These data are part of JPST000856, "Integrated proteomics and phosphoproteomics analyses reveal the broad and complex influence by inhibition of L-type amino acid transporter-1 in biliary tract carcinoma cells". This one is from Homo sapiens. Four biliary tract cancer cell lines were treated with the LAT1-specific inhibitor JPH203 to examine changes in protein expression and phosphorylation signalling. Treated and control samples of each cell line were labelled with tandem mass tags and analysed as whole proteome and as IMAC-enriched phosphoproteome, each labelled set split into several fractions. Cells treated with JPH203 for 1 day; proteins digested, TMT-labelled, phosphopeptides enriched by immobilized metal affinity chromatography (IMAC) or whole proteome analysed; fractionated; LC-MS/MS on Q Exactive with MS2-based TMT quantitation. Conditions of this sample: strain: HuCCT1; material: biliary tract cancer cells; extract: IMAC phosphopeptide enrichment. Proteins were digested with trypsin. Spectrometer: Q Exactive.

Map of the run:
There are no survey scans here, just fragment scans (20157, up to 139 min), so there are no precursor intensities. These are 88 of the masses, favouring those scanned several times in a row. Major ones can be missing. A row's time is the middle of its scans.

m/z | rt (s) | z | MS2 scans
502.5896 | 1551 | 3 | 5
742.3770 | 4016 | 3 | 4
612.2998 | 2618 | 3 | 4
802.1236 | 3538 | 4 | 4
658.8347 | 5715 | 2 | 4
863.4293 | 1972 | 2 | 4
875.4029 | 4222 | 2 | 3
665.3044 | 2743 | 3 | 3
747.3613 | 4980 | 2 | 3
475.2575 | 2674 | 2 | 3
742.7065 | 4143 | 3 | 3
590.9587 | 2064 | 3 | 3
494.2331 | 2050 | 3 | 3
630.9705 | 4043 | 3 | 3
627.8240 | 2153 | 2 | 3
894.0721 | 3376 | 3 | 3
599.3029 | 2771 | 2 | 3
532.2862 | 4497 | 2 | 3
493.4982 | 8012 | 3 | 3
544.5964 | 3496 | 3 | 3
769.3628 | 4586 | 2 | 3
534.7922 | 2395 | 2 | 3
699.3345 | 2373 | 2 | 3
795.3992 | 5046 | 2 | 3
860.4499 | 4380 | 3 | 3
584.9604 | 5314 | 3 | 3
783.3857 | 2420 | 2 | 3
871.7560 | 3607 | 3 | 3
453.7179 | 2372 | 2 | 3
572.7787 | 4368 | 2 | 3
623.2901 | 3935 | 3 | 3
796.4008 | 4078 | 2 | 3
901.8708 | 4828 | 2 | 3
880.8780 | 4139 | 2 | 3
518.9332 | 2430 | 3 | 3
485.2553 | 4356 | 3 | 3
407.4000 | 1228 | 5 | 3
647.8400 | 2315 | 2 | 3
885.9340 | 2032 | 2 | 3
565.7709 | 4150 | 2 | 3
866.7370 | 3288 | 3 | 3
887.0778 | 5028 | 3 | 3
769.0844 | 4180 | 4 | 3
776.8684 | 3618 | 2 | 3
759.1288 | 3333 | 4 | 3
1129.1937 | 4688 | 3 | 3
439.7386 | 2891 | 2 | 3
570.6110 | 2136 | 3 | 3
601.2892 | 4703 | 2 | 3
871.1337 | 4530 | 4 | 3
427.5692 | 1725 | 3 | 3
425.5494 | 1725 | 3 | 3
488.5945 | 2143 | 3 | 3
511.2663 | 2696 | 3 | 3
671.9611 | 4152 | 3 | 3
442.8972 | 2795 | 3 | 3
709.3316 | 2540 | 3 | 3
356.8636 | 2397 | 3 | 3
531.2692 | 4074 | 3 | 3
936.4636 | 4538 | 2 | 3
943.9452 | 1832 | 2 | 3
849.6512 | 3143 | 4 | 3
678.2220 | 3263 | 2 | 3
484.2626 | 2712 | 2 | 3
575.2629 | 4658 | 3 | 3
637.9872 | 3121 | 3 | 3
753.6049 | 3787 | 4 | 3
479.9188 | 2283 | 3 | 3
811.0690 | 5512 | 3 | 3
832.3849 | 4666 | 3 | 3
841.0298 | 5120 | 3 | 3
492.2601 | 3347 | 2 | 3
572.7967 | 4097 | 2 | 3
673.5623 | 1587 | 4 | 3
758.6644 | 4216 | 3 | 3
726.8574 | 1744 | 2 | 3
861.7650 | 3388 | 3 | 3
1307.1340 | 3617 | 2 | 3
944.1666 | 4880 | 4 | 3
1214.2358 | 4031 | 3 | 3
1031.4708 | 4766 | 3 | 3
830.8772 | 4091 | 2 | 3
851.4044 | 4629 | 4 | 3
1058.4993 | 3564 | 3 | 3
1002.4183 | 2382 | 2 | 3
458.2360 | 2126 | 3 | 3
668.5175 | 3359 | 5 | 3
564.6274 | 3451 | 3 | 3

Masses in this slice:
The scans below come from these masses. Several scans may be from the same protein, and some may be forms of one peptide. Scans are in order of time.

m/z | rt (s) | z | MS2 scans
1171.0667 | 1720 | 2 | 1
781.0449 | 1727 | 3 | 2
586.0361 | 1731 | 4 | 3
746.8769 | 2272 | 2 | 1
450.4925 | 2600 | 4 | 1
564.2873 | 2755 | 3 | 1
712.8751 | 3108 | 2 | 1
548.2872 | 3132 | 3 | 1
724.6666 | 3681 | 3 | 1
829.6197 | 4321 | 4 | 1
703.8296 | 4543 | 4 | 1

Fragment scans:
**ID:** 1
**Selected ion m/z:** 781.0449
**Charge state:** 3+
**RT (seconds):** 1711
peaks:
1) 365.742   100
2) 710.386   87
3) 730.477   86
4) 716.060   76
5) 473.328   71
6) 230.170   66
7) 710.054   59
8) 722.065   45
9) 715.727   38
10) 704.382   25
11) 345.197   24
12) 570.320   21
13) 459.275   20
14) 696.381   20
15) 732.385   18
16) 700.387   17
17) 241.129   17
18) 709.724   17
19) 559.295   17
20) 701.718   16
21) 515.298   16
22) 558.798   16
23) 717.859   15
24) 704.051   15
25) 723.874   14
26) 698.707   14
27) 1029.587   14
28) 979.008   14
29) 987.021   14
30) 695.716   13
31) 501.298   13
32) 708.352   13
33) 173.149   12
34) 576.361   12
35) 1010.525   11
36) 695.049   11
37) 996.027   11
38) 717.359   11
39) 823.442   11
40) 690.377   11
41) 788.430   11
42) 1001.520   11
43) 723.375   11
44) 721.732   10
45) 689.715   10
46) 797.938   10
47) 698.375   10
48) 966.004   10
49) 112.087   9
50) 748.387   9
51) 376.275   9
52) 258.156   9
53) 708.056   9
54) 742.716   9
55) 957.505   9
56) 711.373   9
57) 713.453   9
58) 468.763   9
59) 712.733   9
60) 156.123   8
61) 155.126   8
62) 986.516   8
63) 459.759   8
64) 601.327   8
Best candidate: [TMT6plex]-DRS[Phospho]PHRSS[Phospho]PSDTRPK[TMT6plex]
Conf.: 75%
Competing matches: [TMT6plex]-DRS[Phospho]PHRS[Phospho]SPSDTRPK[TMT6plex] 20%
Localization is not certain.
Ions assigned (best match): 376.275 (y1), 473.328 (y2), 730.477 (y4), 365.742 (y4 2+), 1029.587 (y7), 515.298 (y7 2+), 345.197 (b1), 501.298 (b2), 713.453 (y4-NH3), 788.430 (y12-H3PO4 2+), 570.320 (b3-H3PO4), 748.387 (p-H3PO4 3+), 112.087 (immonium R-NH3), 230.170 (whole tag)

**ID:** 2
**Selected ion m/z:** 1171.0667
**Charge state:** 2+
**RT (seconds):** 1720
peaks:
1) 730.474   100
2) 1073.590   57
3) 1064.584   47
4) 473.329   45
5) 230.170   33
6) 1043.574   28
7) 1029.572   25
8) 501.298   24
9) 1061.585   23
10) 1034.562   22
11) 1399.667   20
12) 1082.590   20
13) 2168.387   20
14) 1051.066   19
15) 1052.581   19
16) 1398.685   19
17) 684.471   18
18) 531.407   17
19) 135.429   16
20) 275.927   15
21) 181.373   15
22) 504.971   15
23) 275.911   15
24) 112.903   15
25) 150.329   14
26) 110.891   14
Best candidate: [TMT6plex]-DRS[Phospho]PHRSS[Phospho]PSDTRPK[TMT6plex]
Conf.: 60%
Competing matches: [TMT6plex]-DRSPHRS[Phospho]S[Phospho]PSDTRPK[TMT6plex] 15%; [TMT6plex]-DRS[Phospho]PHRS[Phospho]SPSDTRPK[TMT6plex] 5%
Localization is not certain.
Ions assigned (best match): 473.329 (y2), 730.474 (y4), 1029.572 (y7), 501.298 (b2), 230.170 (whole tag)

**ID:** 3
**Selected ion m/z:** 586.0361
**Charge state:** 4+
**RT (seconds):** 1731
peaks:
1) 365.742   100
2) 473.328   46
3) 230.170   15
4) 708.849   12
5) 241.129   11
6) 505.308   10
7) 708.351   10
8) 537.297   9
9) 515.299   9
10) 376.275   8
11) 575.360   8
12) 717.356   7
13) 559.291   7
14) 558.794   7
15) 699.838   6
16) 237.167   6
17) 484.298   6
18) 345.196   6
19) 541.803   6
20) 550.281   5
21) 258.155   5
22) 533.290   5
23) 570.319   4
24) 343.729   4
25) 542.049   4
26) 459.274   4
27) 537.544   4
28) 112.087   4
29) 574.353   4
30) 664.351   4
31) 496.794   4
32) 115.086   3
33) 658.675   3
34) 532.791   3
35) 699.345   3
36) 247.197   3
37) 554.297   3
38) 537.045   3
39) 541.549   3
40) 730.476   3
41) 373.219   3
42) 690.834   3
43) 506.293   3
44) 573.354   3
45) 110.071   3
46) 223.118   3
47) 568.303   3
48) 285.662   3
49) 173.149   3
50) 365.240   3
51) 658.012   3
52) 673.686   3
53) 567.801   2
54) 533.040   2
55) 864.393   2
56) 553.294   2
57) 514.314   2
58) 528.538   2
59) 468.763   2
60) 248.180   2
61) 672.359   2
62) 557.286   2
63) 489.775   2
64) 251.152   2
Best candidate: [TMT6plex]-DRSPHRSS[Phospho]PS[Phospho]DTRPK[TMT6plex]
Conf.: 45%
Competing matches: [TMT6plex]-DRS[Phospho]PHRSS[Phospho]PSDTRPK[TMT6plex] 20%; [TMT6plex]-DRS[Phospho]PHRSSPS[Phospho]DTRPK[TMT6plex] 15%; [TMT6plex]-DRS[Phospho]PHRS[Phospho]SPSDTRPK[TMT6plex] 5%
Localization is not certain.
Ions assigned (best match): 376.275 (y1), 473.328 (y2), 237.167 (y2 2+), 730.476 (y4), 365.742 (y4 2+), 345.196 (b1), 251.152 (b2 2+), 489.775 (b6 2+), 533.290 (b7 2+), 506.293 (y7-H3PO4 2+), 570.319 (b3-H2O), 285.662 (b3-H2O 2+), 567.801 (b8-H3PO4 2+), 258.155 (int. TR), 110.071 (immonium H), 112.087 (immonium R-NH3), 230.170 (whole tag), 568.303 (b8-H3PO4 2+ iso1)

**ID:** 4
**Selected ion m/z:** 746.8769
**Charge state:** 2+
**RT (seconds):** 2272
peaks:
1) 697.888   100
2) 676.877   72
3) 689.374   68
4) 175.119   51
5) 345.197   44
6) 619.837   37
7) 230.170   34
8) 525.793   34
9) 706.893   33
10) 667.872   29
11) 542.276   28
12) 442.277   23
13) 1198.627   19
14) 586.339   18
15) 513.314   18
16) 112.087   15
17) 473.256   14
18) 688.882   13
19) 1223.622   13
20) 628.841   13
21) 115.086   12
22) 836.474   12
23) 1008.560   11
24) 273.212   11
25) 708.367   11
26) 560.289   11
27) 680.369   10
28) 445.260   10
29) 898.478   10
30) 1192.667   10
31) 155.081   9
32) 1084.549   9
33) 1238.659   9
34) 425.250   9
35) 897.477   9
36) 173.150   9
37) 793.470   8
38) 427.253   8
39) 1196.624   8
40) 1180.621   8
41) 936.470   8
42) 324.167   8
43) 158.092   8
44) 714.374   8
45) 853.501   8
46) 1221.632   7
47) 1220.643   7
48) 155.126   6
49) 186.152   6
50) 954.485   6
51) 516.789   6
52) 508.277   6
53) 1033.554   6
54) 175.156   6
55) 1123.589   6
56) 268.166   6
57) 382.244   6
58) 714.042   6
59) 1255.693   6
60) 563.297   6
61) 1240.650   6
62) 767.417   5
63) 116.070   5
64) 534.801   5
Best candidate: [TMT6plex]-DQS[Phospho]PSRAPGLR
Conf.: 99%
Ions assigned: 175.119 (y1), 442.277 (y4), 513.314 (y5), 853.501 (y8), 427.253 (y8 2+), 345.197 (b1), 473.256 (b2), 158.092 (y1-NH3), 425.250 (y4-NH3), 836.474 (y8-NH3), 525.793 (y10-H3PO4 2+), 542.276 (b3-H3PO4), 445.260 (a2), 697.888 (p-H3PO4 2+), 268.166 (int. PGL), 112.087 (immonium R-NH3), 230.170 (whole tag)

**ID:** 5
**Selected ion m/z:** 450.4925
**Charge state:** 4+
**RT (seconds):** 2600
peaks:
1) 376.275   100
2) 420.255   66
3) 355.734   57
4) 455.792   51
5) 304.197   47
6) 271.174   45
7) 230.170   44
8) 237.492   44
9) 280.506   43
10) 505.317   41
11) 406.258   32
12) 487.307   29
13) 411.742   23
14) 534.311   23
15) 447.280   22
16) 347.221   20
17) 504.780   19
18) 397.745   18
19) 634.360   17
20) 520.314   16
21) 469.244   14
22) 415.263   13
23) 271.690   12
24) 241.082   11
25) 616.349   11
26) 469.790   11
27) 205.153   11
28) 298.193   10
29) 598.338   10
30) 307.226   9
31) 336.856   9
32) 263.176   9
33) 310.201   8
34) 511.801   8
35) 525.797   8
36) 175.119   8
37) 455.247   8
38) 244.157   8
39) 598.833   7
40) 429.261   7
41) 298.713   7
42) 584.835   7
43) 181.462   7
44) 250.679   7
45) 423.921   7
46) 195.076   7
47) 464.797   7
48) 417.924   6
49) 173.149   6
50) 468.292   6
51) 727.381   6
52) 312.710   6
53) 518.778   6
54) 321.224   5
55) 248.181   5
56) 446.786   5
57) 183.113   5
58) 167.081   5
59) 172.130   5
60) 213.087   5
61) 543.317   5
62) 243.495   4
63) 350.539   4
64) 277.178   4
Best candidate: [TMT6plex]-RRVS[Phospho]EVEEEK[TMT6plex]
Conf.: 99%
Ions assigned: 376.275 (y1), 505.317 (y2), 634.360 (y3), 271.690 (b2 2+), 181.462 (b2 3+), 321.224 (b3 2+), 469.244 (b5 2+), 518.778 (b6 2+), 487.307 (y2-H2O), 244.157 (y2-H2O 2+), 616.349 (y3-H2O), 263.176 (b2-NH3 2+), 312.710 (b3-NH3 2+), 355.734 (b4-H3PO4 2+), 420.255 (b5-H3PO4 2+), 469.790 (b6-H3PO4 2+), 534.311 (b7-H3PO4 2+), 598.833 (b8-H3PO4 2+), 230.170 (whole tag)

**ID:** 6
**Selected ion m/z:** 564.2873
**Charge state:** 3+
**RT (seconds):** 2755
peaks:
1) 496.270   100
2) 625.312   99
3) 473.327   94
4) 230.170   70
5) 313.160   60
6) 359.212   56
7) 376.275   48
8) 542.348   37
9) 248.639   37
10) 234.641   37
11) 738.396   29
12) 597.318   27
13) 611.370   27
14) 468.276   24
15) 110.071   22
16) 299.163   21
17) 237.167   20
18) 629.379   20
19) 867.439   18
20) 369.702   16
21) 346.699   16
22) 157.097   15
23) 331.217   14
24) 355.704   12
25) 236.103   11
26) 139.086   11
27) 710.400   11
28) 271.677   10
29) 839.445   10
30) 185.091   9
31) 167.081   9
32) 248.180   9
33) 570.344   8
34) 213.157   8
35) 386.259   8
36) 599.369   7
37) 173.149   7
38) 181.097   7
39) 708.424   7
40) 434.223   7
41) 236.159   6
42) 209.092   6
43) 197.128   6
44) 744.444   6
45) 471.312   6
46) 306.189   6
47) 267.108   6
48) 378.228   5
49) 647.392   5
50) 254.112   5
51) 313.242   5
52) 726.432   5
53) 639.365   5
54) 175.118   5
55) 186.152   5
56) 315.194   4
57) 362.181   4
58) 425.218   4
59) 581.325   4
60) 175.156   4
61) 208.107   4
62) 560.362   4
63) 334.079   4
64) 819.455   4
Best candidate: [TMT6plex]-EHELEPSS[Phospho]PK[TMT6plex]
Conf.: 95%
Ions assigned: 376.275 (y1), 473.327 (y2), 237.167 (y2 2+), 359.212 (b1), 496.270 (b2), 248.639 (b2 2+), 625.312 (b3), 313.160 (b3 2+), 738.396 (b4), 369.702 (b4 2+), 867.439 (b5), 434.223 (b5 2+), 542.348 (y3-H3PO4), 271.677 (y3-H3PO4 2+), 629.379 (y4-H3PO4), 315.194 (y4-H3PO4 2+), 726.432 (y5-H3PO4), 425.218 (b5-H2O 2+), 331.217 (a1), 468.276 (a2), 597.318 (a3), 710.400 (a4), 839.445 (a5), 157.097 (int. PS-CO), 167.081 (int. PS-H2O), 185.091 (int. PS), 267.108 (int. HE), 110.071 (immonium H), 230.170 (whole tag)

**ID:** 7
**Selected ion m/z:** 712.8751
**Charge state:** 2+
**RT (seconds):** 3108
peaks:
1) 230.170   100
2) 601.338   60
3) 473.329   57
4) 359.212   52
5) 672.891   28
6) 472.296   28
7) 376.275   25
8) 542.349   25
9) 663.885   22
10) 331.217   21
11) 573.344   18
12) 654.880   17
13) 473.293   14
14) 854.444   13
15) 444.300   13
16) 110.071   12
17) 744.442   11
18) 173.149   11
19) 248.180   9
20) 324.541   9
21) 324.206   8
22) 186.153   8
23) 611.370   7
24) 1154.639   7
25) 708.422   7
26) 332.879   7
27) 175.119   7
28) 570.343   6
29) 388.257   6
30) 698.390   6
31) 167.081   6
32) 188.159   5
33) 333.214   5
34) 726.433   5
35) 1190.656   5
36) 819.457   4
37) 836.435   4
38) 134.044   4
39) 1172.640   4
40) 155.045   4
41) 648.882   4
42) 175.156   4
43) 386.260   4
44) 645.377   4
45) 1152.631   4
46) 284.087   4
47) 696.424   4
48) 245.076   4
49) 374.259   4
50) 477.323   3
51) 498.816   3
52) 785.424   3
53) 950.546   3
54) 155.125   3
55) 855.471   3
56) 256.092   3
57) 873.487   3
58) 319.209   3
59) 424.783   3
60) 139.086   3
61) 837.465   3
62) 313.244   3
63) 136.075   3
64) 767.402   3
Against scan 6, the neutral mass is about 266.10 Da lighter. The peaks in common include that scan's b1, y1 and y2. Shifted by that mass: that scan's b4 to 472.296 (b2 here), b5 to 601.338 (b3 here).
Best candidate: [TMT6plex]-ELEPSS[Phospho]PK[TMT6plex]
Conf.: 99%
Ions assigned: 376.275 (y1), 473.329 (y2), 359.212 (b1), 472.296 (b2), 601.338 (b3), 698.390 (b4), 785.424 (b5), 542.349 (y3-H3PO4), 726.433 (y5-H3PO4), 855.471 (y6-H3PO4), 854.444 (b6-H3PO4), 331.217 (a1), 444.300 (a2), 573.344 (a3), 663.885 (p-H3PO4 2+), 230.170 (whole tag)

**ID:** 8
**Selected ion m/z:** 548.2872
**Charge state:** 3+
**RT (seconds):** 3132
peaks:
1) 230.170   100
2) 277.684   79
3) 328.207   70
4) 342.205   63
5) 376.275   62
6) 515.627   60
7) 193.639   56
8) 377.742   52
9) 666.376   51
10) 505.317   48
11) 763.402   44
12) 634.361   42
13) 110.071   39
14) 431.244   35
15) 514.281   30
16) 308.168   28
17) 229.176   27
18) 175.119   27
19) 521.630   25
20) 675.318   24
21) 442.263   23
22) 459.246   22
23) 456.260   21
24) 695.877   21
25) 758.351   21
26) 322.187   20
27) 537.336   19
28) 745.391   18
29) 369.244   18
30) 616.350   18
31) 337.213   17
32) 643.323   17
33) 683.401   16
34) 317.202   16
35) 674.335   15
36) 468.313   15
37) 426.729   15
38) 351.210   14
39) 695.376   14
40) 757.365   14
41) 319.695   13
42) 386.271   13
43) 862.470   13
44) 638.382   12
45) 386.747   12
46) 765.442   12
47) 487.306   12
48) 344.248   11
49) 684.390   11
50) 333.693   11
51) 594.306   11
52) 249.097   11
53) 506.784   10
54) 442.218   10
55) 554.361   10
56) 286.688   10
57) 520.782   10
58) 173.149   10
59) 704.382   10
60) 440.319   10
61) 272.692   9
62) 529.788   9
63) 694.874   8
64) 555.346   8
Against scan 5, this peptide measures about 156.10 Da lighter. Shared peaks include that scan's y1, y2 and y3. Shifted by that mass, divided by the ion's charge: scan 5's b2 2+ to 193.639 (b1 2+ here).
Best candidate: [TMT6plex]-RVS[Phospho]EVEEEK[TMT6plex]
Conf.: 99%
Ions assigned: 376.275 (y1), 505.317 (y2), 634.361 (y3), 763.402 (y4), 862.470 (y5), 386.271 (b1), 193.639 (b1 2+), 487.306 (y2-H2O), 616.350 (y3-H2O), 745.391 (y4-H2O), 468.313 (b2-NH3), 554.361 (b3-H3PO4), 277.684 (b3-H3PO4 2+), 683.401 (b4-H3PO4), 342.205 (b4-H3PO4 2+), 456.260 (b6-H3PO4 2+), 520.782 (b7-H3PO4 2+), 515.627 (p-H3PO4 3+), 230.170 (whole tag)

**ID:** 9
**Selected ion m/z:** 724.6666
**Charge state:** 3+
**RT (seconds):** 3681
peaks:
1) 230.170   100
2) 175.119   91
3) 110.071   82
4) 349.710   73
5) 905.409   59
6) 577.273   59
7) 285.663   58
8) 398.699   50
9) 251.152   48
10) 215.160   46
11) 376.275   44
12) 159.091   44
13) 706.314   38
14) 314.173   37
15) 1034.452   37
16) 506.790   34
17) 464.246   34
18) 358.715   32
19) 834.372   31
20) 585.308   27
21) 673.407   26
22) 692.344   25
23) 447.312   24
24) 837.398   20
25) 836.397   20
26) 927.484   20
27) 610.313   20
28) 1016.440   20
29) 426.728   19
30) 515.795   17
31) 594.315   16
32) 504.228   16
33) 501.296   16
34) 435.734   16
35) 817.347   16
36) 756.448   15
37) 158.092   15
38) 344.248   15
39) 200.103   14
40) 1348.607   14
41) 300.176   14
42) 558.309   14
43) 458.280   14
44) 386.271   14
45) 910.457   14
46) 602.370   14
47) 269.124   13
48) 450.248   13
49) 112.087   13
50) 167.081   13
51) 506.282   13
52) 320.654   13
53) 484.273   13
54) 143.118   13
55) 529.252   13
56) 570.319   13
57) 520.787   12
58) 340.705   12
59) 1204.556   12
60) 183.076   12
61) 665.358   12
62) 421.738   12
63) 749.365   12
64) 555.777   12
Best candidate: [TMT6plex]-RDS[Phospho]GVGSGLEAQESWER
Conf.: 99%
Ions assigned: 175.119 (y1), 577.273 (y4), 706.314 (y5), 834.372 (y6), 905.409 (y7), 1034.452 (y8), 1204.556 (y10), 1348.607 (y12), 386.271 (b1), 501.296 (b2), 251.152 (b2 2+), 158.092 (y1-NH3), 817.347 (y6-NH3), 1016.440 (y8-H2O), 484.273 (b2-NH3), 570.319 (b3-H3PO4), 285.663 (b3-H3PO4 2+), 314.173 (b4-H3PO4 2+), 435.734 (b7-H3PO4 2+), 927.484 (b8-H3PO4), 464.246 (b8-H3PO4 2+), 504.228 (b8-H2O 2+), 520.787 (b9-H3PO4 2+), 585.308 (b10-H3PO4 2+), 200.103 (int. AQ), 112.087 (immonium R-NH3), 159.091 (immonium W), 230.170 (whole tag)

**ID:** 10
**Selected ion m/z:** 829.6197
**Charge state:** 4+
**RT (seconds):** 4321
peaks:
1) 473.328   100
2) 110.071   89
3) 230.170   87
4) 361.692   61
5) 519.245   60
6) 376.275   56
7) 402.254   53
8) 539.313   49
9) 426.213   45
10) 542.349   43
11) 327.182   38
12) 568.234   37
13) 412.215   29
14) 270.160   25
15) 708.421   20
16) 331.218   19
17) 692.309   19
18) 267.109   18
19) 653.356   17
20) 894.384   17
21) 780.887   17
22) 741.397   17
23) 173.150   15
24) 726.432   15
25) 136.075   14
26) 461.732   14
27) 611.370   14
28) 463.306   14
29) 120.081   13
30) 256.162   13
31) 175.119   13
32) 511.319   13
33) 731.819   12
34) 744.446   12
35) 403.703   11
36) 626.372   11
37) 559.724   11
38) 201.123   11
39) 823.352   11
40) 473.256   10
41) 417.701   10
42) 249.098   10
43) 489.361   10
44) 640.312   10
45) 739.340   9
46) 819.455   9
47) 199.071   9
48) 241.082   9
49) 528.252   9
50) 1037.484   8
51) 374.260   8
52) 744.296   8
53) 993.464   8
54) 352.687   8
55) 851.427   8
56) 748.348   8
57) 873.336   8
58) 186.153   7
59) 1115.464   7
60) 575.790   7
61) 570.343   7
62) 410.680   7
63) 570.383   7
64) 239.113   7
Best candidate: [TMT6plex]-TAHNS[Phospho]EADLEESFNEHELEPSS[Phospho]PK[TMT6plex]
Conf.: 90%
Ions assigned: 376.275 (y1), 473.328 (y2), 331.218 (b1), 402.254 (b2), 539.313 (b3), 270.160 (b3 2+), 653.356 (b4), 327.182 (b4 2+), 410.680 (b5 2+), 568.234 (b8 2+), 542.349 (y3-H3PO4), 726.432 (y5-H3PO4), 403.703 (y5-H2O 2+), 361.692 (b5-H3PO4 2+), 851.427 (b6-H3PO4), 426.213 (b6-H3PO4 2+), 461.732 (b7-H3PO4 2+), 1037.484 (b8-H3PO4), 519.245 (b8-H3PO4 2+), 559.724 (b8-NH3 2+), 575.790 (b9-H3PO4 2+), 640.312 (b10-H3PO4 2+), 748.348 (b12-H3PO4 2+), 374.260 (a2), 511.319 (a3), 239.113 (int. EH-CO), 249.098 (int. EH-H2O), 267.109 (int. EH), 110.071 (immonium H), 120.081 (immonium F), 230.170 (whole tag)

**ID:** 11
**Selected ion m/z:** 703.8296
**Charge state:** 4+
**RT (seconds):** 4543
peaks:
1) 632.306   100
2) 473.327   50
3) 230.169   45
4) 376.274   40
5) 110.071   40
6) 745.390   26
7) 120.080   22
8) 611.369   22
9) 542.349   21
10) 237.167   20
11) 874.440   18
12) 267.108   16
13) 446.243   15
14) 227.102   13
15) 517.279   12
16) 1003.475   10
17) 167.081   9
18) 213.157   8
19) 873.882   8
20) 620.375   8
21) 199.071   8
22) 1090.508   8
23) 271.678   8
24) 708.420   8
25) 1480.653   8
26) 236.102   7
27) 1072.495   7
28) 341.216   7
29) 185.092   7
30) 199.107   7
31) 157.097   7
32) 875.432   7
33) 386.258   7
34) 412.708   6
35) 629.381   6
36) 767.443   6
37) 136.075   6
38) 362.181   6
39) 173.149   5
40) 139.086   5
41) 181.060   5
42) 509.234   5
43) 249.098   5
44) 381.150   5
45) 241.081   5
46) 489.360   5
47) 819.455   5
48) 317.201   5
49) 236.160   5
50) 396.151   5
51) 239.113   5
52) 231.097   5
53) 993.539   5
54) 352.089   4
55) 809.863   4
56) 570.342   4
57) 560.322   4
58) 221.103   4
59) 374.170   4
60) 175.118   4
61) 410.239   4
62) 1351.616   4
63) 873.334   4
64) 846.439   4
Against scan 6, this peptide measures about 1121.45 Da heavier. Recurring here: scan 6's y1, y2 and y2 2+. Shifted by that mass, divided by the ion's charge: scan 6's b1 to 1480.653 (b11 here), b3 2+ to 873.882 (b13 2+ here).
Best candidate: [TMT6plex]-SEADLEESFNEHELEPSS[Phospho]PK[TMT6plex]
Conf.: 99%
Ions assigned: 376.274 (y1), 473.327 (y2), 237.167 (y2 2+), 412.708 (y5 2+), 317.201 (b1), 446.243 (b2), 517.279 (b3), 632.306 (b4), 745.390 (b5), 874.440 (b6), 1003.475 (b7), 1090.508 (b8), 1351.616 (b10), 1480.653 (b11), 873.882 (b13 2+), 542.349 (y3-H3PO4), 271.678 (y3-H3PO4 2+), 629.381 (y4-H3PO4), 1072.495 (b8-H2O), 846.439 (a6), 157.097 (int. PS-CO), 167.081 (int. PS-H2O), 185.092 (int. PS), 199.107 (int. EP-CO), 227.102 (int. EP), 239.113 (int. EH-CO), 249.098 (int. EH-H2O), 267.108 (int. EH), 352.089 (int. PSS[Phospho]), 381.150 (int. NEH), 396.151 (int. EHE), 509.234 (int. EHEL), 110.071 (immonium H), 120.080 (immonium F), 230.169 (whole tag)

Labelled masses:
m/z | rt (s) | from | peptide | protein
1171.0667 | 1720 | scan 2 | [TMT6plex]-DRS[Phospho]PHRSS[Phospho]PSDTRPK[TMT6plex] (site uncertain) | PHF6
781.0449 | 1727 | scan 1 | [TMT6plex]-DRS[Phospho]PHRSS[Phospho]PSDTRPK[TMT6plex] (site uncertain) | PHF6
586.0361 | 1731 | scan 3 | [TMT6plex]-DRSPHRSS[Phospho]PS[Phospho]DTRPK[TMT6plex] (site uncertain) | PHF6
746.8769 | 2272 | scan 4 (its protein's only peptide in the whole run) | [TMT6plex]-DQS[Phospho]PSRAPGLR | HMOX1 (rests on one peptide)
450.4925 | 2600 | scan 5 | [TMT6plex]-RRVS[Phospho]EVEEEK[TMT6plex] | SART1
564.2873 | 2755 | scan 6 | [TMT6plex]-EHELEPSS[Phospho]PK[TMT6plex] | PHF6
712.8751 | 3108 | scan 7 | [TMT6plex]-ELEPSS[Phospho]PK[TMT6plex] | PHF6
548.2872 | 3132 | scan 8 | [TMT6plex]-RVS[Phospho]EVEEEK[TMT6plex] | SART1
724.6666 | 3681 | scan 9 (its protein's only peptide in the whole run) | [TMT6plex]-RDS[Phospho]GVGSGLEAQESWER | SCAP (rests on one peptide)
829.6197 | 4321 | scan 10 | [TMT6plex]-TAHNS[Phospho]EADLEESFNEHELEPSS[Phospho]PK[TMT6plex] | PHF6
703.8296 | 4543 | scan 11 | [TMT6plex]-SEADLEESFNEHELEPSS[Phospho]PK[TMT6plex] | PHF6

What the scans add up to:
- Scans 1, 2, 3, 6, 7, 10 and 11: 5 peptides of PHD finger protein 6 (PHF6, Q8IWS0). These scans cover residues 134-157 and 197-211 of its 365 residues.
- Scans 5 and 8: 2 peptides of U4/U6.U5 tri-snRNP-associated protein 1 (SART1, O43290). These scans cover residues 445-454 of its 800 residues.